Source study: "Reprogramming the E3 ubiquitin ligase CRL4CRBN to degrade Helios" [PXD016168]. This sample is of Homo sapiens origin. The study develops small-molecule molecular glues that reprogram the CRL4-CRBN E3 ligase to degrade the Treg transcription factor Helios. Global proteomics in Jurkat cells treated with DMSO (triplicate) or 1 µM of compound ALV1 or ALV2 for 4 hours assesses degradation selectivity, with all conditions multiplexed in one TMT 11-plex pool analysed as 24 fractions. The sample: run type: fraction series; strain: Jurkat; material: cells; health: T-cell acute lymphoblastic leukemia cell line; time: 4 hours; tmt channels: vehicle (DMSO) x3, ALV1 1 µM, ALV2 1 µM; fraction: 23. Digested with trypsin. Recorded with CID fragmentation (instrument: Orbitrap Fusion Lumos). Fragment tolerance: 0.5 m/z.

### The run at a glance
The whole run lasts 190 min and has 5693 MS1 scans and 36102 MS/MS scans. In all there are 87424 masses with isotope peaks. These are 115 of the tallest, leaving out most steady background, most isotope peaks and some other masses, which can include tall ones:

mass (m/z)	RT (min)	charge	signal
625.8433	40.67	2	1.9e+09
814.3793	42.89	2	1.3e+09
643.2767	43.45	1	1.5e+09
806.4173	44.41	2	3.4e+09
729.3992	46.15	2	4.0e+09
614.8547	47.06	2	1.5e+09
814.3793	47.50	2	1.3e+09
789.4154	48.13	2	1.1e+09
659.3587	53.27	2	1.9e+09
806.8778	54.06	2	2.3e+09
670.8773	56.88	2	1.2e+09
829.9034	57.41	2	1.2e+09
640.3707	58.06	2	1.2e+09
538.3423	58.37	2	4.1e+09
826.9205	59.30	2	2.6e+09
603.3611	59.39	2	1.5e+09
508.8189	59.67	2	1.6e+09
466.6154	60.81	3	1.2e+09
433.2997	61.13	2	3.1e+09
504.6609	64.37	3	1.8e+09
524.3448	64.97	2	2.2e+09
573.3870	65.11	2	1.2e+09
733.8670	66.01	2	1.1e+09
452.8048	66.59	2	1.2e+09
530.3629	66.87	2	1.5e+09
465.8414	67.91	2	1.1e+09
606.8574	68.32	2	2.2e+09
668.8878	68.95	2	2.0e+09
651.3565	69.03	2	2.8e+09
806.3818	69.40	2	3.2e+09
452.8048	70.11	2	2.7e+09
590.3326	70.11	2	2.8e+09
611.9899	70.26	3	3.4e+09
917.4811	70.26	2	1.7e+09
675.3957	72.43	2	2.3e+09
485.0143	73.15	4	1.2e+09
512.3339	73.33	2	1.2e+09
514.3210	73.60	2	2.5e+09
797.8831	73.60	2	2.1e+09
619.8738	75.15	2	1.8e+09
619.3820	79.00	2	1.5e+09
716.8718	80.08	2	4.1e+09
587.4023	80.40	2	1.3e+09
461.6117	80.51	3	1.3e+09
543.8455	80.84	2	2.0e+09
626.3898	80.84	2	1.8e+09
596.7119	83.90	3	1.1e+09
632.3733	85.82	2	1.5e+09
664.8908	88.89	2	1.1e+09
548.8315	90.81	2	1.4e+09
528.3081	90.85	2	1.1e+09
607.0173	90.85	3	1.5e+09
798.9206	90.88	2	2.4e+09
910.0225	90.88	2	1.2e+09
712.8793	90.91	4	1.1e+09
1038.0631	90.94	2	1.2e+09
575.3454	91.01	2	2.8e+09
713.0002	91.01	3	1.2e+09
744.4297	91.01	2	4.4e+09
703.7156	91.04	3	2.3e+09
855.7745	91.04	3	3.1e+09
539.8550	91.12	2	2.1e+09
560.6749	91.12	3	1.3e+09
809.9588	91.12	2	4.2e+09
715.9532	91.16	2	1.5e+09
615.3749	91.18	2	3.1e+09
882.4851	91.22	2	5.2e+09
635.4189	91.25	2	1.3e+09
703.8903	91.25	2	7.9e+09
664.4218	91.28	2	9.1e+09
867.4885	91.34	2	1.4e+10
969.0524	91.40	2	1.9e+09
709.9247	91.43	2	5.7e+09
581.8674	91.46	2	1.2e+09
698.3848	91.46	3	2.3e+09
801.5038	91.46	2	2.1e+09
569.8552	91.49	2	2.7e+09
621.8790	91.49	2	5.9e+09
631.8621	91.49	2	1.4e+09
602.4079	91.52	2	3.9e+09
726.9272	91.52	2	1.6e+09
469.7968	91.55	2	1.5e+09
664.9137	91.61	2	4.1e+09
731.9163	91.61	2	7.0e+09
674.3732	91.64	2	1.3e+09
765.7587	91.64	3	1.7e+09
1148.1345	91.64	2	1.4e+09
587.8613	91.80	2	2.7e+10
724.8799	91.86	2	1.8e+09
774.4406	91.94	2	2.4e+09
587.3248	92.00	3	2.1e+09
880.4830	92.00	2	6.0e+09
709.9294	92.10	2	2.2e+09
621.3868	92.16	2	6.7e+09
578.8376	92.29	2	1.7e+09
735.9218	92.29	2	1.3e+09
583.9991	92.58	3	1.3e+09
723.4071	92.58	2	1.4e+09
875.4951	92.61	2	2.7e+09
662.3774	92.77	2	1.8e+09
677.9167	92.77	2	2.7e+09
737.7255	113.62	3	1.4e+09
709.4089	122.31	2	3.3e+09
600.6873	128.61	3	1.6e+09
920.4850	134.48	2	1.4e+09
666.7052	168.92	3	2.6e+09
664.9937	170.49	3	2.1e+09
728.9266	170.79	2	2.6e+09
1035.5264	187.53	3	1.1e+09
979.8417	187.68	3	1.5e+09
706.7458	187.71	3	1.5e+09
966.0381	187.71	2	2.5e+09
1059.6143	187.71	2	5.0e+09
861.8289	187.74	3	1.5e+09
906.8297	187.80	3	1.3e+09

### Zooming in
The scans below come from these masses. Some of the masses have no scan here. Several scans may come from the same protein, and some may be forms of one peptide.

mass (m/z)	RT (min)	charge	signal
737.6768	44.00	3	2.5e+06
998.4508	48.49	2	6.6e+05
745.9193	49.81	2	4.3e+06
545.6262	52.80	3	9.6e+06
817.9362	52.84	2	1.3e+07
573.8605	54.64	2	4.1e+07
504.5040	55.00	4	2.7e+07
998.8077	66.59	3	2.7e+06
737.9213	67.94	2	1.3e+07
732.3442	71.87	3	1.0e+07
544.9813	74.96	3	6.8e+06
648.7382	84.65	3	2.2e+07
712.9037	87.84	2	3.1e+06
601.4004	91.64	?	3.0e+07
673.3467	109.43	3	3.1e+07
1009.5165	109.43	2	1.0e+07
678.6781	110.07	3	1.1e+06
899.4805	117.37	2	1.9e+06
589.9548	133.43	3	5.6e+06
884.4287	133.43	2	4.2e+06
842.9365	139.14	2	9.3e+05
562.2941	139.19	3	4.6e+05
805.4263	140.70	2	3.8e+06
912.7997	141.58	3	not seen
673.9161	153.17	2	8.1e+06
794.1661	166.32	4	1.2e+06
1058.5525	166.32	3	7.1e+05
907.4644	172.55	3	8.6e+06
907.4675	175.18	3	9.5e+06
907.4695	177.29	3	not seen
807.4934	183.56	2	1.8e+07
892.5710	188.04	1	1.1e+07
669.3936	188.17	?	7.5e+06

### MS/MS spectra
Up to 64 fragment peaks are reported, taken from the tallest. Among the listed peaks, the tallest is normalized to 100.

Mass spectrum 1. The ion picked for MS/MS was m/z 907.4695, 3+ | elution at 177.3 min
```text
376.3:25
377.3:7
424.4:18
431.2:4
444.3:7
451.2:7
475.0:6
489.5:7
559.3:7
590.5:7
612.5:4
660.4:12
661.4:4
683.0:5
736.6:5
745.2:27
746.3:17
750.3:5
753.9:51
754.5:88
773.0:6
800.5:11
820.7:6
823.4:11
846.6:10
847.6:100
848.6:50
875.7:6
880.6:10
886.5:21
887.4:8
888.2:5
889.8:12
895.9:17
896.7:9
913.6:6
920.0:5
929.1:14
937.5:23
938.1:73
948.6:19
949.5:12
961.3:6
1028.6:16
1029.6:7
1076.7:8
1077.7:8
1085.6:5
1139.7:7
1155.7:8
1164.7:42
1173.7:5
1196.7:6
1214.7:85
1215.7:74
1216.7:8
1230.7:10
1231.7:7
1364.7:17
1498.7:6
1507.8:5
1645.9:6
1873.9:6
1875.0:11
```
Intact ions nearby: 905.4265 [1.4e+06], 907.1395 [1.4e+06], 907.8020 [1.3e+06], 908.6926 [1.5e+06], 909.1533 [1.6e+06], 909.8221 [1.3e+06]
Sequences that fit:
* [TMT6plex]-TLPMQIDGEPWM[Oxidation]QTPC[Carbamidomethyl]TIK[TMT6plex] - 99%
From: Diacylglycerol kinase alpha (DGKA, P23743)
Peak annotations: 847.6: y(5)+; 1214.7: b(9)+; 1215.7: b(9)+ M+1; 753.9: y(10)++; 848.6: y(5)+ M+1; 745.2: y(10)-H2O++; 376.3: y(1)+; 937.5: b(14)++; 948.6: y(6)+; 424.4: y(5)++; 1028.6: b(7)+; 949.5: y(6)+ M+1; 800.5: b(5)+; 1076.7: y(7)+; 1029.6: b(7)+ M+1; 444.3: b(2)+; 489.5: y(2)+; 590.5: y(3)+; 377.3: y(1)+ M+1; 1196.7: b(9)-H2O+; 913.6: b(6)+; 1873.9: b(14)+; 475.0: y(6)++; 1085.6: b(8)+; 750.3: y(4)+; 612.5: y(8)++

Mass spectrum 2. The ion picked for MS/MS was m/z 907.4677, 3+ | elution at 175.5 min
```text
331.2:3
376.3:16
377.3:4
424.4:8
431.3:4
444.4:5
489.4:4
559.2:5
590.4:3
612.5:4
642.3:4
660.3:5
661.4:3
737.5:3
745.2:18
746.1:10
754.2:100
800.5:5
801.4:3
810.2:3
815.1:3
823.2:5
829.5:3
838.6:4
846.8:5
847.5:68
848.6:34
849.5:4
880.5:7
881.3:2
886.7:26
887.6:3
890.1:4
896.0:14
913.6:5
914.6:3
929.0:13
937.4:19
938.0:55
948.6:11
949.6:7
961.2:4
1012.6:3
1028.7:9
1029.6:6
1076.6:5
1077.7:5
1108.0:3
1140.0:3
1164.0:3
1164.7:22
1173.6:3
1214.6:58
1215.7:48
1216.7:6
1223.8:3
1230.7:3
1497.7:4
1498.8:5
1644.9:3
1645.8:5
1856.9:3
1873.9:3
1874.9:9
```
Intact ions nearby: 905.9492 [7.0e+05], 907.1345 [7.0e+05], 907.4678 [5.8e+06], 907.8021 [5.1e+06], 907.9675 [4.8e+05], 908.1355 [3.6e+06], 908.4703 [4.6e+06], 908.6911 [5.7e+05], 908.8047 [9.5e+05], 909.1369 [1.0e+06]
Same precursor as scan 1, but 2 min earlier. The peaks in common include scan 1's y(2)+, y(3)+, y(5)+, y(5)++, y(6)+, y(7)+, y(8)++ and y(10)++.
Sequences that fit:
* [TMT6plex]-TLPMQIDGEPWM[Oxidation]QTPC[Carbamidomethyl]TIK[TMT6plex] - 99%
From: Diacylglycerol kinase alpha (DGKA, P23743)
Peak annotations: 754.2: y(10)++; 847.5: y(5)+; 1214.6: b(9)+; 1215.7: b(9)+ M+1; 848.6: y(5)+ M+1; 886.7: b(13)++; 937.4: b(14)++; 745.2: y(10)-H2O++; 376.3: y(1)+; 948.6: y(6)+; 1028.7: b(7)+; 424.4: y(5)++; 949.6: y(6)+ M+1; 1029.6: b(7)+ M+1; 1076.6: y(7)+; 913.6: b(6)+; 800.5: b(5)+; 444.4: b(2)+; 961.2: y(14)++; 377.3: y(1)+ M+1; 1497.7: b(11)+; 612.5: y(8)++; 489.4: y(2)+; 1873.9: b(14)+; 829.5: y(5)-H2O+; 1164.0: b(18)-H2O++; 1644.9: b(12)+; 590.4: y(3)+; 1856.9: b(14)-NH3+; 914.6: b(6)+ M+1; 801.4: b(5)+ M+1; 331.2: b(1)+; 1223.8: y(8)+

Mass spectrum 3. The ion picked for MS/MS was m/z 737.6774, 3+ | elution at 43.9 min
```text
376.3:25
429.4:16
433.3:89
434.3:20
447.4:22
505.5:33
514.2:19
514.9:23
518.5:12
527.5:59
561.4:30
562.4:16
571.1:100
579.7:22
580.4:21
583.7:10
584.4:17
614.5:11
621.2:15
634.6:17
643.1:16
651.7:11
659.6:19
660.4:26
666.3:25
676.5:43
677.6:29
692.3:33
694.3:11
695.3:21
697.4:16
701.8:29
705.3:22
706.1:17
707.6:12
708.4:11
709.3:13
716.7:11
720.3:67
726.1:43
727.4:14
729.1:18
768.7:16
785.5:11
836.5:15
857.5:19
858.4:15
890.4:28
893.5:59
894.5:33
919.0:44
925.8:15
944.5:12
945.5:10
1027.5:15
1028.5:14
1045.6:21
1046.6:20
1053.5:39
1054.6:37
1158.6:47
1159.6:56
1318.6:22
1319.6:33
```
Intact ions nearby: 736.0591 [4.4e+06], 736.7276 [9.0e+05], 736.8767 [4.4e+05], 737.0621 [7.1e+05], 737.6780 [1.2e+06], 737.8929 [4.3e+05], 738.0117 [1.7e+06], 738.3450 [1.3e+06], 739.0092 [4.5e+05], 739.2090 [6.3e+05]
Sequences that fit:
* [TMT6plex]-SYTM[Oxidation]ESTLC[Carbamidomethyl]GC[Carbamidomethyl]DQGK[TMT6plex] - 99%
From: Cytosolic carboxypeptidase 1 (AGTPBP1, Q9UPW5)
Peak annotations: 571.1: b(8)-H2O++; 433.3: y(2)+; 527.5: y(7)++; 893.5: y(6)+; 1158.6: b(8)+; 676.5: y(4)+; 1053.5: y(7)+; 894.5: y(6)+ M+1; 561.4: y(3)+; 376.3: y(1)+; 447.4: y(6)++; 1318.6: b(9)+; 1045.6: b(7)+; 434.3: y(2)+ M+1; 857.5: b(5)+; 634.6: y(9)++; 768.7: b(11)++; 836.5: y(5)+; 1027.5: b(7)-H2O+; 944.5: b(6)+; 518.5: y(7)-H2O++; 583.7: y(8)++

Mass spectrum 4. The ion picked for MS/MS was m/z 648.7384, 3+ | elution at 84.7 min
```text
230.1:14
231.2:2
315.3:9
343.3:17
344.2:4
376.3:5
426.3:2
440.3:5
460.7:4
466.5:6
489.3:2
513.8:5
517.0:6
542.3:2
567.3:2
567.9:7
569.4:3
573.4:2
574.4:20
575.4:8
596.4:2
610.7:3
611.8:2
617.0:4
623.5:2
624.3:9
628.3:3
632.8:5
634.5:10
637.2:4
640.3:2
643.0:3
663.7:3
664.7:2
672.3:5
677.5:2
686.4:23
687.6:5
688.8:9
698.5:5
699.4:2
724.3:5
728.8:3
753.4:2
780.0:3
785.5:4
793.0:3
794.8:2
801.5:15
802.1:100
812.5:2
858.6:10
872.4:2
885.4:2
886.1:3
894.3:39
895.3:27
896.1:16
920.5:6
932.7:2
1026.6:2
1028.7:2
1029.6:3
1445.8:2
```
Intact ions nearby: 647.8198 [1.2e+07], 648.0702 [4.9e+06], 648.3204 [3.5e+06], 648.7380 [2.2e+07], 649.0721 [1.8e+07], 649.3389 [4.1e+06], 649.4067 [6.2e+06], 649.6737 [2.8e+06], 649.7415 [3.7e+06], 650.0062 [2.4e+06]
Sequences that fit:
* [TMT6plex]-LPEEITTK[TMT6plex]PTK[TMT6plex] - 99%
From: Sentrin-specific protease 7 (SENP7, Q9BQF6)
Peak annotations: 686.4: b(8)++; 574.4: y(3)+; 343.3: b(1)+; 801.5: y(10)++; 688.8: y(8)++; 315.3: a(1)+; 624.3: y(7)++; 575.4: y(3)+ M+1; 466.5: y(4)++; 517.0: y(5)++; 376.3: y(1)+; 440.3: b(2)+; 698.5: b(4)+; 569.4: b(3)+; 567.3: y(6)++; 699.4: b(4)+ M+1

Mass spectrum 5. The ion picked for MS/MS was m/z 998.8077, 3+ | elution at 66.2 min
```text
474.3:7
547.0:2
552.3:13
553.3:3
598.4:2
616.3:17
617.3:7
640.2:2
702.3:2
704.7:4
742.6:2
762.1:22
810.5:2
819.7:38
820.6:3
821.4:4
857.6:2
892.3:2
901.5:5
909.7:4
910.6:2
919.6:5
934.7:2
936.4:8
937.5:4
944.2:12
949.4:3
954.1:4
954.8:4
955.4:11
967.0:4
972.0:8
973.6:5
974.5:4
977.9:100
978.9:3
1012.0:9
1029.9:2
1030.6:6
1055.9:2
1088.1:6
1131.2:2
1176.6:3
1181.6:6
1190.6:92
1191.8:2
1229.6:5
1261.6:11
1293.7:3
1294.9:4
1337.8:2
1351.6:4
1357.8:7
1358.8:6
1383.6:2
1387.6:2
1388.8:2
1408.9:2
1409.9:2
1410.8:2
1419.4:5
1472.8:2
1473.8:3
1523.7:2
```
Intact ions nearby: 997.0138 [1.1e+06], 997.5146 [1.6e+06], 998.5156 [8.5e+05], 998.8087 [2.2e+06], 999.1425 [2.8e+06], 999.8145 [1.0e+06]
Sequences that fit:
* [TMT6plex]-EDSMEDRGEEDDSLAIK[TMT6plex]PPQQM[Oxidation] - 95%
From: Cyclin-dependent kinase 11B (CDK11B, P21127) (or a close relative)
Peak annotations: 1190.6: b(17)++; 819.7: b(12)++; 762.1: b(11)++; 616.3: y(5)+; 944.2: b(21)+++; 1261.6: b(9)-NH3+ or y(20)++; 936.4: b(6)+; 1357.8: y(10)+; 474.3: b(2)+; 617.3: y(5)+ M+1; 1358.8: y(10)+ M+1; 919.6: b(14)++; 973.6: y(6)+; 937.5: b(6)+ M+1; 821.4: b(5)+; 1472.8: y(11)+; 547.0: b(7)++

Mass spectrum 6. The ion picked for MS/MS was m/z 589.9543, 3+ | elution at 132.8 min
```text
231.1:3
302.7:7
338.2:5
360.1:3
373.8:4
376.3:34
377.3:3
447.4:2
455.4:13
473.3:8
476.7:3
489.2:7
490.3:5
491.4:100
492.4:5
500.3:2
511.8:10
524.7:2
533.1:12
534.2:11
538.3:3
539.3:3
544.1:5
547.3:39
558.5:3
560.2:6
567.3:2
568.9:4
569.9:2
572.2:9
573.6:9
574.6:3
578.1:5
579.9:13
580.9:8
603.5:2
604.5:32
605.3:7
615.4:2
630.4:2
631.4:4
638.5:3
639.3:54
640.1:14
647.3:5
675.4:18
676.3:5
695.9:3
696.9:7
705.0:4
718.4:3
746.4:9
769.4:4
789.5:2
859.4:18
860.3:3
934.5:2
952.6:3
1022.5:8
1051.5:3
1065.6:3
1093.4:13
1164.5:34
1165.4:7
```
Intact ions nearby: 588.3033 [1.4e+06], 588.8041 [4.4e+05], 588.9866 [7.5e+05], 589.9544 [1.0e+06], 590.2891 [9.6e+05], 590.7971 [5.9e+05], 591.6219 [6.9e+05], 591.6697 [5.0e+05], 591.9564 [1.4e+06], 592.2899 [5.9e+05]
Sequences that fit:
* DDEEADAIYAALDK[TMT6plex] - 99%
From: Pre-mRNA-processing factor 6 (PRPF6, O94906)
Peak annotations: 491.4: y(2)+; 639.3: b(12)++; 547.3: y(8)++ or b(10)++; 376.3: y(1)+; 1164.5: b(11)+; 604.5: y(3)+; 675.4: y(4)+; 859.4: b(8)+; 455.4: y(6)++; 1093.4: b(10)+; 511.8: y(7)++ or b(9)++; 746.4: y(5)+; 473.3: y(2)-H2O+; 605.3: y(3)+ M+1; 302.7: y(3)++; 489.2: b(4)+; 1165.4: b(11)+ M+1; 560.2: b(5)+; 492.4: y(2)+ M+1; 676.3: y(4)+ M+1; 705.0: y(11)++; 769.4: y(12)++; 231.1: b(2)+; 360.1: b(3)+; 377.3: y(1)+ M+1; 860.3: b(8)+ M+1

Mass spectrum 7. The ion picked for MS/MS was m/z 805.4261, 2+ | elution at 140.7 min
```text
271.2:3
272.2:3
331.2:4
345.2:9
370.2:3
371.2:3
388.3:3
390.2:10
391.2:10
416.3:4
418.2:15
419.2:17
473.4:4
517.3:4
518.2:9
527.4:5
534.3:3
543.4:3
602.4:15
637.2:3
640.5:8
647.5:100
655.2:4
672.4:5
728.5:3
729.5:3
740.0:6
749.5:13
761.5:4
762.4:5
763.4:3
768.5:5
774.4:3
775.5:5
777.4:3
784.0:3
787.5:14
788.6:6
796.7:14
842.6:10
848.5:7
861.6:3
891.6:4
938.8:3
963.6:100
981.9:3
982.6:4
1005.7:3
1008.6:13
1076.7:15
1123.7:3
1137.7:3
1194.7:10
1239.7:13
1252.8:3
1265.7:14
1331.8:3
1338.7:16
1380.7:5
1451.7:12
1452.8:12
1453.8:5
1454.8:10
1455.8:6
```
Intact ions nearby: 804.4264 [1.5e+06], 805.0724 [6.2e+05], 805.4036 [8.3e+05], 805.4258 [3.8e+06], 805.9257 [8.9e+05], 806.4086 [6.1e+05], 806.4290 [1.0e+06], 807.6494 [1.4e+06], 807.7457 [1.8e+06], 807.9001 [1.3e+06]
Sequences that fit:
* [TMT6plex]-DAGEFVDLYVPR - 99%
From: Small ribosomal subunit protein eS21 (RPS21, P63220)
Peak annotations: 647.5: y(5)+; 963.6: b(7)+; 1338.7: b(10)+; 1076.7: b(8)+; 602.4: b(4)+; 796.7: precursor-H2O++; 1265.7: y(11)+; 1008.6: y(8)+; 1239.7: b(9)+; 749.5: b(5)+; 1194.7: y(10)+; 345.2: b(1)+; 848.5: b(6)+; 762.4: y(6)+; 517.3: y(4)-NH3+; 416.3: b(2)+; 473.4: b(3)+; 272.2: y(2)+; 534.3: y(4)+; 763.4: y(6)+ M+1; 388.3: a(2)+; 861.6: y(7)+; 1137.7: y(9)+

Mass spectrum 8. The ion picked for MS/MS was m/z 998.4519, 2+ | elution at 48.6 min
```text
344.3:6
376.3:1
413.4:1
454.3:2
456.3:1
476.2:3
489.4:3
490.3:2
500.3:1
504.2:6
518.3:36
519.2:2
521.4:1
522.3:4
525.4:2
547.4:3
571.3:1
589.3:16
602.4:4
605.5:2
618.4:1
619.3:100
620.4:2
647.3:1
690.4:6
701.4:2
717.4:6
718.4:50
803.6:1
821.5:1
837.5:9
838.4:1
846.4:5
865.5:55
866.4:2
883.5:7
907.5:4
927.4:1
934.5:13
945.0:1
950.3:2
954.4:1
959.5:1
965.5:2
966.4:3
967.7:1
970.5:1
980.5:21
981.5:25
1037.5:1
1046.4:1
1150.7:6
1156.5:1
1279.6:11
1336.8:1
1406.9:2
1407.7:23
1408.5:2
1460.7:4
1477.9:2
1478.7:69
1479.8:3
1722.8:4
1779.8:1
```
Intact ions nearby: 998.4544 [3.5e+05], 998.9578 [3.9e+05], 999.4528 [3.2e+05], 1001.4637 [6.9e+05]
Sequences that fit:
* [TMT6plex]-DSSAGSDTSLEGAAPM[Oxidation]GPT - 99%
From: NAD(+) hydrolase SARM1 (SARM1, Q6SZW1)
Peak annotations: 619.3: a(5)+; 1478.7: b(14)+; 518.3: y(5)+; 1407.7: b(13)+; 589.3: y(6)+; 1279.6: b(11)+; 717.4: y(8)+; 1150.7: b(10)+; 846.4: y(9)+; 1460.7: b(14)-H2O+; 1722.8: b(16)+; 1479.8: b(14)+ M+1; 519.2: y(5)+ M+1; 1408.5: b(13)+ M+1; 1037.5: b(9)+

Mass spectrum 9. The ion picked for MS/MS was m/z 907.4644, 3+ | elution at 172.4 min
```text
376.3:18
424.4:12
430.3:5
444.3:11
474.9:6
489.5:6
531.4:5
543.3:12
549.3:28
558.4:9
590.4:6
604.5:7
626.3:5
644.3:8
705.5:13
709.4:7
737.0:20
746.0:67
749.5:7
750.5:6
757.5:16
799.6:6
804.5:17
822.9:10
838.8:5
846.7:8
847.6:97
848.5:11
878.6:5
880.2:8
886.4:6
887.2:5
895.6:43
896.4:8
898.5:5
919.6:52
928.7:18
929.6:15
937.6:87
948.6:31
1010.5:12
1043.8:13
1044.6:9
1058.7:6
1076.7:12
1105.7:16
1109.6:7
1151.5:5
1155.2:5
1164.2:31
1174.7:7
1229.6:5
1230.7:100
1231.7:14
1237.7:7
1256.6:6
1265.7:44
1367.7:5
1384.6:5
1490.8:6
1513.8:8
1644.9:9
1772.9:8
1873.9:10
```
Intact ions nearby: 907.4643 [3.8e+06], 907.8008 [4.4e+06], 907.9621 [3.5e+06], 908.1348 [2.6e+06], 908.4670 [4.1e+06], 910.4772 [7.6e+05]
The same precursor as scan 2, but 3 min earlier. A modification may sit on another residue here, which would move the fragments between the two sites. The peaks in common include that scan's b(14)++, y(1)+, y(2)+, y(3)+, y(5)+, y(5)++, y(6)+ and y(7)+.
Sequences that fit:
* [TMT6plex]-TLPM[Oxidation]QIDGEPWMQTPC[Carbamidomethyl]TIK[TMT6plex] - 99%
From: Diacylglycerol kinase alpha (DGKA, P23743)
Peak annotations: 1230.7: b(9)+; 847.6: y(5)+; 937.6: b(14)++; 746.0: y(10)++; 1164.2: b(18)-H2O++; 948.6: y(6)+; 737.0: y(10)-H2O++; 376.3: y(1)+; 928.7: b(14)-H2O++; 757.5: b(11)++; 1231.7: b(9)+ M+1; 1076.7: y(7)+; 424.4: y(5)++; 444.3: b(2)+; 848.5: y(5)+ M+1; 822.9: b(12)++; 1873.9: b(14)+; 1644.9: b(12)+; 1513.8: b(11)+; 1772.9: b(13)+; 604.5: y(8)++; 590.4: y(3)+; 474.9: y(6)++; 1058.7: y(7)-H2O+; 1490.8: y(10)+; 489.5: y(2)+; 799.6: b(5)-NH3+; 838.8: y(12)++

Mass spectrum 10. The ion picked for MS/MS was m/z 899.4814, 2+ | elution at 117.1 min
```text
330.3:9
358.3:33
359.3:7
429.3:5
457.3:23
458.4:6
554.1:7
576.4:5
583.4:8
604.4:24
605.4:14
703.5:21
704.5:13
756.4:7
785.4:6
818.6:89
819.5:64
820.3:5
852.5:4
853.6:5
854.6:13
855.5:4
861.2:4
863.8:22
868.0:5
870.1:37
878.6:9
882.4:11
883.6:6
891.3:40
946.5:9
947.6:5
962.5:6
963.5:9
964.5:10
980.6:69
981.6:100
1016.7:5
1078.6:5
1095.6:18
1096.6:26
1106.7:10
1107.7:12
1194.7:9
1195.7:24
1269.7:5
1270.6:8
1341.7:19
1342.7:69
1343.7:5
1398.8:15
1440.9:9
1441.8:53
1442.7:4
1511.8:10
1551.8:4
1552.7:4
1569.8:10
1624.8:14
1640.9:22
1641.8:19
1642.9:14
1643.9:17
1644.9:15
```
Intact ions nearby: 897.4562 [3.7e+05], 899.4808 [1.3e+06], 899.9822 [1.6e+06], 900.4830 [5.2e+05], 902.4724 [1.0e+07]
Sequences that fit:
* [TMT6plex]-QVFVDQC[Carbamidomethyl]YQLLR - 99%
From: Zinc finger protein 654 (ZNF654, Q8IZM8)
Peak annotations: 818.6: b(5)+; 980.6: y(7)+; 891.3: precursor-NH3++; 358.3: b(1)+; 604.4: b(3)+; 457.3: b(2)+; 703.5: b(4)+; 1341.7: y(10)+; 1095.6: y(8)+; 1106.7: b(7)+; 1194.7: y(9)+; 963.5: y(7)-NH3+; 1440.9: y(11)+; 330.3: a(1)+; 946.5: b(6)+; 359.3: b(1)+ M+1; 458.4: b(2)+ M+1; 962.5: y(7)-H2O+; 947.6: b(6)+ M+1; 429.3: a(2)+; 1269.7: b(8)+; 576.4: a(3)+; 852.5: y(6)+

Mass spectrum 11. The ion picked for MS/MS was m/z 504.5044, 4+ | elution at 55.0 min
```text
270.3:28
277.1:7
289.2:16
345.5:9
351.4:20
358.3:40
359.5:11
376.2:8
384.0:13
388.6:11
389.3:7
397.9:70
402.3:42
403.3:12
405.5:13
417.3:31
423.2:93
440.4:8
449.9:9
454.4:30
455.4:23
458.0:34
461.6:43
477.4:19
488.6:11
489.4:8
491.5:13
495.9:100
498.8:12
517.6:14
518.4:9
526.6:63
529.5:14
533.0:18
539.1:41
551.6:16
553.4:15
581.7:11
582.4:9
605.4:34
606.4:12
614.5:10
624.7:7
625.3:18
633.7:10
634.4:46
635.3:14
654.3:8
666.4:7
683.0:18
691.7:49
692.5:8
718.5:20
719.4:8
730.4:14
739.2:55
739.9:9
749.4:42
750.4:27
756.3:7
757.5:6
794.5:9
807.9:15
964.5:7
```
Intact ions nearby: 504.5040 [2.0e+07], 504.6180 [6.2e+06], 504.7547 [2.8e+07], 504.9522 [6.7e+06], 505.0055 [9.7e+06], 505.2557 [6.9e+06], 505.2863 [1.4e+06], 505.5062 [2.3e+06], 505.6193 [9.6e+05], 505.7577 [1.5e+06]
Sequences that fit:
* [TMT6plex]-QFEDSQHFIDHLNR - 99%
From: Zinc finger protein 654 (ZNF654, Q8IZM8)
Peak annotations: 423.2: y(10)+++; 526.6: y(8)++; 739.2: b(10)++; 691.7: y(11)++; 634.4: b(3)+; 461.6: y(11)+++; 402.3: y(3)+; 749.4: b(4)+; 358.3: b(1)+; 458.0: y(7)++; 270.3: y(4)++; 477.4: a(2)+; 289.2: y(2)+; 551.6: b(7)++; 635.3: b(3)+ M+1; 403.3: y(3)+ M+1; 654.3: y(5)+; 964.5: b(6)+; 756.3: y(12)++

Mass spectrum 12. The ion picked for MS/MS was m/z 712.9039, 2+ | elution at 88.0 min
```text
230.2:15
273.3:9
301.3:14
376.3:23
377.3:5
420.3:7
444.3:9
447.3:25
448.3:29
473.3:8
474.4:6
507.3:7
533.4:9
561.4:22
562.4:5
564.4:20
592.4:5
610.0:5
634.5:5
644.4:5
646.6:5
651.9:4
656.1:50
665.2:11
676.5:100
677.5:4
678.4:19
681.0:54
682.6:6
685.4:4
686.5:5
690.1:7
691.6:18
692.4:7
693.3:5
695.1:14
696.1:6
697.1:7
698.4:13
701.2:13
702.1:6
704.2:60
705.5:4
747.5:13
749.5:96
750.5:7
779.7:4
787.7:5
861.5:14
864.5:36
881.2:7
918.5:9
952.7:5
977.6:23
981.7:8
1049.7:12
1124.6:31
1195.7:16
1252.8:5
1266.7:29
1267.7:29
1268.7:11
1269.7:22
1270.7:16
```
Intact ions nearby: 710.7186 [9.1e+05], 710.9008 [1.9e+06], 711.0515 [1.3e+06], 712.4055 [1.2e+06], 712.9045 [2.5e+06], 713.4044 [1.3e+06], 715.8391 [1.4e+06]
Sequences that fit:
* [TMT6plex]-AFIDANGMK[TMT6plex] - 99%
From: Cytosolic carboxypeptidase 1 (AGTPBP1, Q9UPW5)
Peak annotations: 676.5: b(4)+; 749.5: y(5)+; 704.2: precursor-H2O++; 864.5: y(6)+; 1124.6: y(8)+; 448.3: b(2)+; 977.6: y(7)+; 376.3: y(1)+; 561.4: b(3)+; 564.4: y(3)+; 678.4: y(4)+; 861.5: b(6)+; 301.3: b(1)+; 747.5: b(5)+; 1049.7: b(8)+; 918.5: b(7)+; 533.4: a(3)+; 273.3: a(1)+; 750.5: y(5)+ M+1; 420.3: a(2)+; 507.3: y(2)+; 562.4: b(3)+ M+1; 377.3: y(1)+ M+1; 677.5: b(4)+ M+1

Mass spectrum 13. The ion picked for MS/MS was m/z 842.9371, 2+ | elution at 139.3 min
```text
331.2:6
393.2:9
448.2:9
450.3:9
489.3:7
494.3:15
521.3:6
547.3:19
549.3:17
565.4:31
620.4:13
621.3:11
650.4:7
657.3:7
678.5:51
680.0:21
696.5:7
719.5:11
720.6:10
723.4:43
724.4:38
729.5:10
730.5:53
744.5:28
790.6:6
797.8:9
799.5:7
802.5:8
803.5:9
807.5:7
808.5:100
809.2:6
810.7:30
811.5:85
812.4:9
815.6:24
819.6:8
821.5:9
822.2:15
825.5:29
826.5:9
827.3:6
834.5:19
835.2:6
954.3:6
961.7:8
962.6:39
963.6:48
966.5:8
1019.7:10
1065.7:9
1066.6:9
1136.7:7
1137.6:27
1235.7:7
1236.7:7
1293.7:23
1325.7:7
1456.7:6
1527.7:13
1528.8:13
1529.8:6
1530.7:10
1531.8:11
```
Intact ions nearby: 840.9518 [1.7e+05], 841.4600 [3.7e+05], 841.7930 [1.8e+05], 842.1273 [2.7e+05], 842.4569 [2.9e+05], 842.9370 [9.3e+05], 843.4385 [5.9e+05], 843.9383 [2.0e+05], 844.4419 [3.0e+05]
Sequences that fit:
* [TMT6plex]-YGVAVQDFAGSWR - 90%
From: Calmin (CLMN, Q96JQ2)
Peak annotations: 723.4: y(6)+; 962.6: b(7)+; 549.3: b(3)+; 620.4: b(4)+; 719.5: b(5)+; 450.3: b(2)+; 1065.7: y(9)+; 821.5: y(7)-NH3+; 448.2: y(3)+; 393.2: b(1)+; 966.5: y(8)+; 1136.7: y(10)+; 1235.7: y(11)+; 521.3: a(3)+

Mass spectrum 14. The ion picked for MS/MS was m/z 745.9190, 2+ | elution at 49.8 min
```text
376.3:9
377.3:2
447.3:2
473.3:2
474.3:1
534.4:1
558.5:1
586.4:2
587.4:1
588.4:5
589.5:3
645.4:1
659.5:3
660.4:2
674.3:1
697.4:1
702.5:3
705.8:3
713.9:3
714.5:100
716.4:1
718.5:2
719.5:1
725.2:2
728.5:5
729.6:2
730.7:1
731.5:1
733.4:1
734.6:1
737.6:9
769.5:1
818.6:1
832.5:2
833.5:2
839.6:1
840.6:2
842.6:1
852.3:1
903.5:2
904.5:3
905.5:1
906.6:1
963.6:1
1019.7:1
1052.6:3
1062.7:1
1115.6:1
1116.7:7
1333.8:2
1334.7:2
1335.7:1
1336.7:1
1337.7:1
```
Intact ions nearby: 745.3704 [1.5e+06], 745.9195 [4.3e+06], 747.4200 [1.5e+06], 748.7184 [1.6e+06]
Sequences that fit:
* [TMT6plex]-NEIM[Oxidation]VAPDK[TMT6plex] - 90%
From: Dynein light chain roadblock-type 1 (DYNLRB1, Q9NP97)
Peak annotations: 376.3: y(1)+; 588.4: y(3)+; 659.5: y(4)+; 377.3: y(1)+ M+1; 586.4: b(3)+; 903.5: b(6)+

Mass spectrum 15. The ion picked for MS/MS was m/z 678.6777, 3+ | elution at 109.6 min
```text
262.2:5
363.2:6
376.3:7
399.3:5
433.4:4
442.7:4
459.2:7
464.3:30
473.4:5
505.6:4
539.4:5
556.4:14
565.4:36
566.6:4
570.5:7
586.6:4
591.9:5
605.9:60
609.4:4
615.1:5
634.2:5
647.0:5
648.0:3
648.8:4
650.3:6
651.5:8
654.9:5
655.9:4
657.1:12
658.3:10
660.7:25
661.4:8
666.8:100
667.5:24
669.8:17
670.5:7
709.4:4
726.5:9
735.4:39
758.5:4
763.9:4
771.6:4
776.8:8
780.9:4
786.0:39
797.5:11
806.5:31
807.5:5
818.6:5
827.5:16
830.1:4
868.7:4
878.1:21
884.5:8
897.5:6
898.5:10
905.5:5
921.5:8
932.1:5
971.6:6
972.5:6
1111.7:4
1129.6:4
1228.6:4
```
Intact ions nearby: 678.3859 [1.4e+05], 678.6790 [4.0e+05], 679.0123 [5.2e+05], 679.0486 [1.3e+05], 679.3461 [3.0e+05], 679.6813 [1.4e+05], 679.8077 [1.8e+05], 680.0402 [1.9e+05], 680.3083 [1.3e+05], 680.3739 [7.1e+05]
Sequences that fit:
* [TMT6plex]-C[Carbamidomethyl]M[Oxidation]LFSSGTVQLTTTSR - 99%
From: PHD finger protein 6 (PHF6, Q8IWS0)
Peak annotations: 605.9: b(9)-H2O++; 786.0: b(12)++; 735.4: b(11)++; 565.4: y(5)+; 806.5: y(7)+; 464.3: y(4)+; 878.1: b(14)-H2O++; 669.8: b(10)-H2O++; 827.5: b(13)-H2O++; 556.4: b(8)-H2O++; 797.5: b(4)+; 726.5: b(11)-H2O++; 661.4: y(6)-NH3+; 776.8: b(12)-H2O++; 884.5: b(5)+; 921.5: b(15)-H2O++; 363.2: y(3)+; 650.3: b(3)+; 971.6: b(6)+; 262.2: y(2)+; 905.5: y(8)+; 807.5: y(7)+ M+1; 1228.6: b(9)+; 1129.6: b(8)+

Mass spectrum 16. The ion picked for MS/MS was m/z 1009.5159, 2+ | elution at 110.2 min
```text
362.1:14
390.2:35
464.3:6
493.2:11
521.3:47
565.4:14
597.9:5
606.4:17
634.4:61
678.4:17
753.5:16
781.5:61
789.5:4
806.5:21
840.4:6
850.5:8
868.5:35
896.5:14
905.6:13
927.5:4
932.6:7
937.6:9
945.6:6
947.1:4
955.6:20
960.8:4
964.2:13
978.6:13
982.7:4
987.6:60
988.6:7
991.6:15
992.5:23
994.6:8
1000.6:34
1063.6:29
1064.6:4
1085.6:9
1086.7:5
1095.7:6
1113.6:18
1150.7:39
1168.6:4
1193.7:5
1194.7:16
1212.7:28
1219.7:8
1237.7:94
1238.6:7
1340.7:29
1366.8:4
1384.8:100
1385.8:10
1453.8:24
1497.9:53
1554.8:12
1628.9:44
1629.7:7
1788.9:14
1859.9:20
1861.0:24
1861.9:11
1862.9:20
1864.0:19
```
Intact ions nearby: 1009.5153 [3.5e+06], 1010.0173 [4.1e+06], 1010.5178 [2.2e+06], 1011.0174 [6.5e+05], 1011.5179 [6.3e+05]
Relative to scan 15, this peptide measures about 15.99 Da lighter. Recurring here: scan 15's y(4)+, y(5)+, y(7)+ and y(8)+. Shifted by that mass: that scan's b(3)+ to 634.4, b(4)+ to 781.5, b(5)+ to 868.5, b(6)+ to 955.6, b(8)+ to 1113.6.
Sequences that fit:
* [TMT6plex]-C[Carbamidomethyl]MLFSSGTVQLTTTSR - 99%
From: PHD finger protein 6 (PHF6, Q8IWS0)
Peak annotations: 1384.8: y(13)+; 1237.7: y(12)+; 634.4: b(3)+; 781.5: b(4)+; 1497.9: y(14)+; 521.3: b(2)+; 1628.9: y(15)+; 1150.7: y(11)+; 390.2: b(1)+; 868.5: b(5)+; 1000.6: precursor-H2O++; 1340.7: b(10)+; 1063.6: y(10)+; 1212.7: b(9)+; 1453.8: b(11)+; 806.5: y(7)+; 955.6: b(6)+; 1113.6: b(8)+; 678.4: y(6)+; 606.4: a(3)+; 753.5: a(4)+; 1194.7: b(9)-H2O+; 362.1: a(1)+; 565.4: y(5)+; 905.6: y(8)+; 1554.8: b(12)+; 493.2: a(2)+; 1385.8: y(13)+ M+1; 1085.6: a(8)+; 937.6: b(6)-H2O+; 994.6: b(7)-H2O+; 1219.7: y(12)-H2O+; 850.5: b(5)-H2O+; 1238.6: y(12)+ M+1; 1629.7: y(15)+ M+1; 1095.7: b(8)-H2O+; 464.3: y(4)+; 840.4: a(5)+; 789.5: y(7)-NH3+; 1064.6: y(10)+ M+1; 1366.8: y(13)-H2O+; 927.5: a(6)+

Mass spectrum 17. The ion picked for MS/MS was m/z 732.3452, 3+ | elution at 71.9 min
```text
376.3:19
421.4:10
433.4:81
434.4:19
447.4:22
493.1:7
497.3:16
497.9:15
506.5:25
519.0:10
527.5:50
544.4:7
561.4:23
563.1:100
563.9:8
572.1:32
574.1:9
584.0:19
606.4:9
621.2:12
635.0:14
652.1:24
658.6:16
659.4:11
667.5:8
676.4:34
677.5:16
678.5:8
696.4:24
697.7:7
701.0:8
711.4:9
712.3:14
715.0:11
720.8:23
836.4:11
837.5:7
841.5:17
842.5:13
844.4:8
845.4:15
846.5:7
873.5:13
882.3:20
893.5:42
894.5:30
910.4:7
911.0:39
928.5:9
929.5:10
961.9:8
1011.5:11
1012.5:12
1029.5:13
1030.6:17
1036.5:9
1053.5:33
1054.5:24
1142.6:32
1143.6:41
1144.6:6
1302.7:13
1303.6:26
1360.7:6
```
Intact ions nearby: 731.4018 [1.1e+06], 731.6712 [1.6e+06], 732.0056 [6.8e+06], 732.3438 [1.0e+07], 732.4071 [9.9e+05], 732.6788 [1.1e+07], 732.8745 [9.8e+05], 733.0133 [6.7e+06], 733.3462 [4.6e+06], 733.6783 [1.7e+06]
Relative to scan 3, the neutral mass is about 16.00 Da lighter. Shared peaks include scan 3's y(3)+, y(4)+, y(5)+, y(6)+, y(6)++, y(7)+, y(7)++ and y(8)++. Moved by the same mass: scan 3's b(5)+ to 841.5, b(6)+ to 928.5, b(7)+ to 1029.5, b(8)+ to 1142.6, b(9)+ to 1302.7.
Sequences that fit:
* [TMT6plex]-SYTMESTLC[Carbamidomethyl]GC[Carbamidomethyl]DQGK[TMT6plex] - 99%
From: Cytosolic carboxypeptidase 1 (AGTPBP1, Q9UPW5)
Peak annotations: 563.1: b(8)-H2O++; 433.4: y(2)+; 527.5: y(7)++; 893.5: y(6)+; 676.4: y(4)+; 1053.5: y(7)+; 572.1: b(8)++; 1142.6: b(8)+; 894.5: y(6)+ M+1; 506.5: b(7)-H2O++; 1054.5: y(7)+ M+1; 652.1: b(9)++; 561.4: y(3)+; 447.4: y(6)++; 584.0: y(8)++; 376.3: y(1)+; 434.4: y(2)+ M+1; 841.5: b(5)+; 677.5: y(4)+ M+1; 712.3: b(4)+; 1029.5: b(7)+; 1302.7: b(9)+; 836.4: y(5)+; 1011.5: b(7)-H2O+; 421.4: b(5)++; 928.5: b(6)+; 1036.5: y(7)-NH3+; 837.5: y(5)+ M+1; 544.4: y(3)-NH3+

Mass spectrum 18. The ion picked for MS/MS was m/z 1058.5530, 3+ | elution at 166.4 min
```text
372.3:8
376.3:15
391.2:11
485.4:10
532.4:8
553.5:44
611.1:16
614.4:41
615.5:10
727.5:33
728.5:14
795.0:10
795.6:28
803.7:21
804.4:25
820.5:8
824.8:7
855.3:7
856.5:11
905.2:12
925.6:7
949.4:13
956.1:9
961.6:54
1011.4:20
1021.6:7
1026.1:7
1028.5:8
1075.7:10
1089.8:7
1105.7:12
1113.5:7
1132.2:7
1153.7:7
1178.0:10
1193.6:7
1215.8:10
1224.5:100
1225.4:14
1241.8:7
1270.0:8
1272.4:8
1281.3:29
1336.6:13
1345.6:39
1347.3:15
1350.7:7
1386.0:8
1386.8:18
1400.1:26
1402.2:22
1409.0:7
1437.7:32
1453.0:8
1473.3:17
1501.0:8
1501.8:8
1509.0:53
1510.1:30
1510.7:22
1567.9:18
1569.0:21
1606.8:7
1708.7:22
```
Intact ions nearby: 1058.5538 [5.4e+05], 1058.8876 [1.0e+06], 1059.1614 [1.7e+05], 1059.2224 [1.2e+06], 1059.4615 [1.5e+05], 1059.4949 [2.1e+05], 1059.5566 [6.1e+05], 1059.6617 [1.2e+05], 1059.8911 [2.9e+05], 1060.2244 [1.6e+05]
Sequences that fit:
* [TMT6plex]-AAIELPSLEVLSDQEEDREQC[Carbamidomethyl]GVK[TMT6plex] - 99%
From: Eukaryotic translation initiation factor 2-alpha kinase 1 (EIF2AK1, Q9BQI3)
Peak annotations: 1224.5: y(19)++; 961.6: y(14)++; 553.5: y(7)++; 614.4: b(4)+; 1345.6: y(21)++; 727.5: b(5)+; 1400.1: b(23)++; 1402.2: y(22)++; 1569.0: b(13)+ M+1; 1011.4: y(15)++; 1567.9: b(13)+; 611.1: y(8)++; 376.3: y(1)+; 728.5: b(5)+ M+1; 949.4: y(6)+; 905.2: y(13)++; 1105.7: y(7)+; 485.4: b(3)+; 615.5: b(4)+ M+1; 1178.0: b(19)++; 1075.7: y(16)++; 532.4: y(3)+; 820.5: y(5)+; 1453.0: b(12)+; 372.3: b(2)+; 1606.8: y(11)+; 1241.8: b(20)++; 1113.5: b(18)++; 1153.7: b(9)+; 1026.1: b(17)-H2O++; 1132.2: y(17)++

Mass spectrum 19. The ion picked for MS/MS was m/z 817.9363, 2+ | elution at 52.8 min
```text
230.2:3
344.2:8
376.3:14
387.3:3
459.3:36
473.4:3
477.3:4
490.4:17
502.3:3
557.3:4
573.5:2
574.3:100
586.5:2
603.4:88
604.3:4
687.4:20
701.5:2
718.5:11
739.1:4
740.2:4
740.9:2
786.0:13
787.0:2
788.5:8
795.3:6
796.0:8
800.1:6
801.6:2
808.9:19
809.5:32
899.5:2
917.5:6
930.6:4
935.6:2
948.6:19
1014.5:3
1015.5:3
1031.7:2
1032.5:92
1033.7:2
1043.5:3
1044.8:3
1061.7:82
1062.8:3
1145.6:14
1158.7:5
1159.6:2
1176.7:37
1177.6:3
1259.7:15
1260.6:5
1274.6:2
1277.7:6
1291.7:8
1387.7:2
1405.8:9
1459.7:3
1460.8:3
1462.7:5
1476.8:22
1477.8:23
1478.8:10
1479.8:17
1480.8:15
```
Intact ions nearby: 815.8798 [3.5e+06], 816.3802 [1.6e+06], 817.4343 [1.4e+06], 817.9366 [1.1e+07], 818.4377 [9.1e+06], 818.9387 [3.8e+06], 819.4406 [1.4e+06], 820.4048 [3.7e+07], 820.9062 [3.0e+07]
Sequences that fit:
* [TMT6plex]-NDDIETDINK[TMT6plex] - 99%
From: Cytosolic carboxypeptidase 1 (AGTPBP1, Q9UPW5)
Peak annotations: 574.3: b(3)+; 1032.5: b(7)+; 603.4: y(3)+; 1061.7: y(7)+; 1176.7: y(8)+; 459.3: b(2)+; 687.4: b(4)+; 948.6: y(6)+; 808.9: precursor-H2O++; 490.4: y(2)+; 1259.7: b(9)+; 1145.6: b(8)+; 376.3: y(1)+; 718.5: y(4)+; 788.5: a(5)+; 1291.7: y(9)+; 344.2: b(1)+; 917.5: b(6)+; 1260.6: b(9)+ M+1; 1158.7: y(8)-H2O+; 930.6: y(6)-H2O+; 604.3: y(3)+ M+1; 557.3: b(3)-NH3+; 1177.6: y(8)+ M+1; 1015.5: b(7)-NH3+; 473.4: y(2)-NH3+; 1014.5: b(7)-H2O+; 1062.8: y(7)+ M+1; 899.5: b(6)-H2O+; 801.6: y(5)-H2O+; 1033.7: b(7)+ M+1; 586.5: y(3)-NH3+; 1274.6: y(9)-NH3+; 701.5: y(4)-NH3+

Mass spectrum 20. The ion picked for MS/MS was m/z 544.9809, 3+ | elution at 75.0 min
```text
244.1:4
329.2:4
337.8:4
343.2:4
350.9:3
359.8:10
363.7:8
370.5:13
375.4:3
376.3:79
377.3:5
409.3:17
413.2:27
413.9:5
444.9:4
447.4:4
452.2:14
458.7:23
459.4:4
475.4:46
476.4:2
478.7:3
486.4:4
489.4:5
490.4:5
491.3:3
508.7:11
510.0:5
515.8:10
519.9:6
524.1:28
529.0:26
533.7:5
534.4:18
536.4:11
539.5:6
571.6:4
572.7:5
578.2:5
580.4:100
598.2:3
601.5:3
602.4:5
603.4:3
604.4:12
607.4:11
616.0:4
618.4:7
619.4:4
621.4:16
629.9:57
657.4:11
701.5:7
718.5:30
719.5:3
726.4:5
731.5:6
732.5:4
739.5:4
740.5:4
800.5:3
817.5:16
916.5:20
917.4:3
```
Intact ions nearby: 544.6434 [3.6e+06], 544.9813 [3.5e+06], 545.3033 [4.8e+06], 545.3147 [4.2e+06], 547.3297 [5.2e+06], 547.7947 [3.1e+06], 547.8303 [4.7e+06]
Sequences that fit:
* [TMT6plex]-MLQHYLQNK[TMT6plex] - 95%
From: Nucleoporin NUP188 (NUP188, Q5SRE5)
Peak annotations: 580.4: y(7)++; 376.3: y(1)+; 452.2: b(5)++; 370.5: b(4)++; 508.7: b(6)++; 618.4: y(3)+; 731.5: y(4)+; 377.3: y(1)+ M+1; 602.4: b(3)+; 739.5: b(4)+; 619.4: y(3)+ M+1

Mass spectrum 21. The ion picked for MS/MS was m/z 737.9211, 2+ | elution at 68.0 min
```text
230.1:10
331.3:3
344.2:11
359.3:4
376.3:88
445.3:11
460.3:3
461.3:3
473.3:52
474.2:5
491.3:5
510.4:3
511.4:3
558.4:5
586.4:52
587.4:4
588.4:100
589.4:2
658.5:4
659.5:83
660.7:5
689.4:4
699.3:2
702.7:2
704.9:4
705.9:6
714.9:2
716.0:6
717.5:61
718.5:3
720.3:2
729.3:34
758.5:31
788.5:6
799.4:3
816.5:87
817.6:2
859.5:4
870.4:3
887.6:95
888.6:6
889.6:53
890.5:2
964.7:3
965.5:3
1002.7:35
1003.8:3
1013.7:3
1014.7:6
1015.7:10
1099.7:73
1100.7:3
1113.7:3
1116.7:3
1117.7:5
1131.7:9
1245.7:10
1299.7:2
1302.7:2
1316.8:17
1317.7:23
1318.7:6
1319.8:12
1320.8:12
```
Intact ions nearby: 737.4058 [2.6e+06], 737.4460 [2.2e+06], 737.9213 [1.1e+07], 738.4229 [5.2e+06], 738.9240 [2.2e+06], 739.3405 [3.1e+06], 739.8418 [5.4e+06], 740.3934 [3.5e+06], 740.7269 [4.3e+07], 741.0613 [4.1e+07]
Relative to scan 14, this peptide measures about 16.00 Da lighter. Shared peaks include that scan's b(3)+, y(1)+, y(3)+ and y(4)+. Shifted by that mass: that scan's b(6)+ to 887.6.
Sequences that fit:
* [TMT6plex]-NEIMVAPDK[TMT6plex] - 99%
From: Dynein light chain roadblock-type 1 (DYNLRB1, Q9NP97)
Peak annotations: 588.4: y(3)+; 887.6: b(6)+; 376.3: y(1)+; 816.5: b(5)+; 659.5: y(4)+; 1099.7: b(8)+; 717.5: b(4)+; 889.6: y(6)+; 586.4: b(3)+; 473.3: b(2)+; 1002.7: y(7)+; 729.3: precursor-H2O++; 758.5: y(5)+; 445.3: a(2)+; 344.2: b(1)+; 1131.7: y(8)+; 888.6: b(6)+ M+1; 788.5: a(5)+; 474.2: b(2)+ M+1; 558.4: a(3)+; 491.3: y(2)+; 359.3: y(1)-NH3+; 859.5: a(6)+; 689.4: a(4)+; 587.4: b(3)+ M+1; 1113.7: y(8)-H2O+; 1100.7: b(8)+ M+1; 718.5: b(4)+ M+1; 799.4: b(5)-NH3+; 870.4: b(6)-NH3+; 1003.8: y(7)+ M+1; 589.4: y(3)+ M+1; 817.6: b(5)+ M+1; 890.5: y(6)+ M+1

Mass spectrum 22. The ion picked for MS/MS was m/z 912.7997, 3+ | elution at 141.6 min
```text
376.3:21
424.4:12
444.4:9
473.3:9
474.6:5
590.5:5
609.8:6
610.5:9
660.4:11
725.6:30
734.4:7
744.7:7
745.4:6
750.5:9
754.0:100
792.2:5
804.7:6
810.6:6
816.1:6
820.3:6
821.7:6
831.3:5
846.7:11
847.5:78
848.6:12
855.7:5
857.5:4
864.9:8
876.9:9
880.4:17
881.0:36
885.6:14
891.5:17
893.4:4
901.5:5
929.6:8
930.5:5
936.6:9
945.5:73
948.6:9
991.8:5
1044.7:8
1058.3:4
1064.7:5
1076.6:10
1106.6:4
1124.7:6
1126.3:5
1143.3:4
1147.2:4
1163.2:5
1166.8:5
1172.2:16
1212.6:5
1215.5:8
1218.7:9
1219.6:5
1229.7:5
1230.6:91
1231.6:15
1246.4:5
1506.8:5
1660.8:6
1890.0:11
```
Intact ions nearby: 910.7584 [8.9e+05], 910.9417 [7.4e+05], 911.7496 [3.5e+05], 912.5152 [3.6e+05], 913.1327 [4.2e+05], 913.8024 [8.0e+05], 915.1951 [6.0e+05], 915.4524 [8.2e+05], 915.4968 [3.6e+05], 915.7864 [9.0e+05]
Compared with scan 1, the neutral mass is about 15.99 Da heavier. Shared peaks include scan 1's y(1)+, y(3)+, y(4)+, y(5)+, y(5)++, y(6)+, y(7)+ and y(10)++. Shifted by that mass, divided by the ion's charge: scan 1's b(6)+ to 929.6, b(7)+ to 1044.7, b(9)+ to 1230.6, b(14)+ to 1890.0, b(14)++ to 945.5.
Sequences that fit:
* [TMT6plex]-TLPM[Oxidation]QIDGEPWM[Oxidation]QTPC[Carbamidomethyl]TIK[TMT6plex] - 99%
From: Diacylglycerol kinase alpha (DGKA, P23743)
Peak annotations: 754.0: y(10)++; 1230.6: b(9)+; 847.5: y(5)+; 945.5: b(14)++; 376.3: y(1)+; 1172.2: b(18)-H2O++; 1231.6: b(9)+ M+1; 848.6: y(5)+ M+1; 424.4: y(5)++; 1890.0: b(14)+; 660.4: a(4)+; 846.7: y(12)++; 1076.6: y(7)+; 948.6: y(6)+; 444.4: b(2)+; 750.5: y(4)+; 936.6: b(14)-H2O++; 1044.7: b(7)+; 929.6: b(6)+; 1660.8: b(12)+; 1124.7: b(17)++; 590.5: y(3)+; 831.3: b(12)++; 1506.8: y(10)+; 1147.2: y(17)++

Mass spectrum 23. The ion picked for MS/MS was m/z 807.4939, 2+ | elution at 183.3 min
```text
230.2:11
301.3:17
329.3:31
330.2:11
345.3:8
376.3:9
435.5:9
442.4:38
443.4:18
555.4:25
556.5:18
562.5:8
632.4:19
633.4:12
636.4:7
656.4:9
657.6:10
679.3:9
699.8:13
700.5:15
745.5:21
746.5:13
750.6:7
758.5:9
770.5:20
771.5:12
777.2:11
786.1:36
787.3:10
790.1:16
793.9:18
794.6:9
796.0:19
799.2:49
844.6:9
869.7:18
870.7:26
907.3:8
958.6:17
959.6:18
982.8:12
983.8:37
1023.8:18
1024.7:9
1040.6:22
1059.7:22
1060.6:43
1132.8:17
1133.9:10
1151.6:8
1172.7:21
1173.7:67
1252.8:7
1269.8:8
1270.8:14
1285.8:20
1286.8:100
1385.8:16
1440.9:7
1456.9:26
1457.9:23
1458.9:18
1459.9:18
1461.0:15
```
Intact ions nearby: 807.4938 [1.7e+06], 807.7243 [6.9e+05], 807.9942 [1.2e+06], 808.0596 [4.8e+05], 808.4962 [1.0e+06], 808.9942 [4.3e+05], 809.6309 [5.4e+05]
Sequences that fit:
* [TMT6plex]-VILTNVLGTELGR - 99%
From: Sentrin-specific protease 7 (SENP7, Q9BQF6)
Peak annotations: 442.4: b(2)+; 329.3: b(1)+; 555.4: b(3)+; 1059.7: y(10)+; 745.5: y(7)+; 1172.7: y(11)+; 770.5: b(5)+; 1285.8: y(12)+; 632.4: y(6)+; 869.7: b(6)+; 958.6: y(9)+; 301.3: a(1)+; 771.5: b(5)+ M+1; 982.8: b(7)+; 656.4: b(4)+; 844.6: y(8)+; 1269.8: b(10)+; 345.3: y(3)+; 1252.8: b(10)-NH3+

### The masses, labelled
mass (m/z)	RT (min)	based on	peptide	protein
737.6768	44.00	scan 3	[TMT6plex]-SYTM[Oxidation]ESTLC[Carbamidomethyl]GC[Carbamidomethyl]DQGK[TMT6plex]	AGTPBP1
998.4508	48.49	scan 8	[TMT6plex]-DSSAGSDTSLEGAAPM[Oxidation]GPT	SARM1
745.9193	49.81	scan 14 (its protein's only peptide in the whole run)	[TMT6plex]-NEIM[Oxidation]VAPDK[TMT6plex]	DYNLRB1 (rests on one peptide)
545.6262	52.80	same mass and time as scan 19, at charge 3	[TMT6plex]-NDDIETDINK[TMT6plex]	AGTPBP1
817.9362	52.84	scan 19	[TMT6plex]-NDDIETDINK[TMT6plex]	AGTPBP1
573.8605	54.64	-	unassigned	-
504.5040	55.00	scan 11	[TMT6plex]-QFEDSQHFIDHLNR	ZNF654
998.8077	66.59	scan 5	[TMT6plex]-EDSMEDRGEEDDSLAIK[TMT6plex]PPQQM[Oxidation]	CDK11B (or a close relative)
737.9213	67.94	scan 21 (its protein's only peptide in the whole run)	[TMT6plex]-NEIMVAPDK[TMT6plex]	DYNLRB1 (rests on one peptide)
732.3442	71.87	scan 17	[TMT6plex]-SYTMESTLC[Carbamidomethyl]GC[Carbamidomethyl]DQGK[TMT6plex]	AGTPBP1
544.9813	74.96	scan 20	[TMT6plex]-MLQHYLQNK[TMT6plex]	NUP188
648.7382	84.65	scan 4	[TMT6plex]-LPEEITTK[TMT6plex]PTK[TMT6plex]	SENP7
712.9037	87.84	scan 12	[TMT6plex]-AFIDANGMK[TMT6plex]	AGTPBP1
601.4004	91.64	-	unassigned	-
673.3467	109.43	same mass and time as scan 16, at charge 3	[TMT6plex]-C[Carbamidomethyl]MLFSSGTVQLTTTSR	PHF6
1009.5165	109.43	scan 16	[TMT6plex]-C[Carbamidomethyl]MLFSSGTVQLTTTSR	PHF6
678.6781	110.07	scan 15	[TMT6plex]-C[Carbamidomethyl]M[Oxidation]LFSSGTVQLTTTSR	PHF6
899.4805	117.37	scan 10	[TMT6plex]-QVFVDQC[Carbamidomethyl]YQLLR	ZNF654
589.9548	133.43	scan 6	DDEEADAIYAALDK[TMT6plex]	PRPF6
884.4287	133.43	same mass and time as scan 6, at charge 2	DDEEADAIYAALDK[TMT6plex]	PRPF6
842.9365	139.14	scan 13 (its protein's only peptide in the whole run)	[TMT6plex]-YGVAVQDFAGSWR	CLMN (rests on one peptide)
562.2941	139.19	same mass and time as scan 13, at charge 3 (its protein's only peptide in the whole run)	[TMT6plex]-YGVAVQDFAGSWR	CLMN (rests on one peptide)
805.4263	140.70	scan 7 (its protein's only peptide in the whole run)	[TMT6plex]-DAGEFVDLYVPR	RPS21 (rests on one peptide)
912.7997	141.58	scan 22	[TMT6plex]-TLPM[Oxidation]QIDGEPWM[Oxidation]QTPC[Carbamidomethyl]TIK[TMT6plex]	DGKA
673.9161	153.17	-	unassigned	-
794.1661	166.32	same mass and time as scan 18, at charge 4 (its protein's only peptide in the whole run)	[TMT6plex]-AAIELPSLEVLSDQEEDREQC[Carbamidomethyl]GVK[TMT6plex]	EIF2AK1 (rests on one peptide)
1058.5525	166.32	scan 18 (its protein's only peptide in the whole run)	[TMT6plex]-AAIELPSLEVLSDQEEDREQC[Carbamidomethyl]GVK[TMT6plex]	EIF2AK1 (rests on one peptide)
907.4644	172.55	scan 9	[TMT6plex]-TLPM[Oxidation]QIDGEPWMQTPC[Carbamidomethyl]TIK[TMT6plex]	DGKA
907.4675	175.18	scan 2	[TMT6plex]-TLPMQIDGEPWM[Oxidation]QTPC[Carbamidomethyl]TIK[TMT6plex]	DGKA
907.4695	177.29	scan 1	[TMT6plex]-TLPMQIDGEPWM[Oxidation]QTPC[Carbamidomethyl]TIK[TMT6plex]	DGKA
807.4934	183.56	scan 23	[TMT6plex]-VILTNVLGTELGR	SENP7
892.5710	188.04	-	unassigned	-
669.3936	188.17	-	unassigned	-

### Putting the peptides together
- Scans 3, 12, 17 and 19: 3 peptides of Cytosolic carboxypeptidase 1 (AGTPBP1, Q9UPW5). These scans cover residues 288-296, 396-405 and 1098-1112 of its 1226 residues.
- Scans 4 and 23: 2 peptides of Sentrin-specific protease 7 (SENP7, Q9BQF6). These scans cover residues 165-177 and 352-362 of its 1050 residues.
- Scans 10 and 11: 2 peptides of Zinc finger protein 654 (ZNF654, Q8IZM8). These scans cover residues 316-327 and 795-808 of its 1128 residues.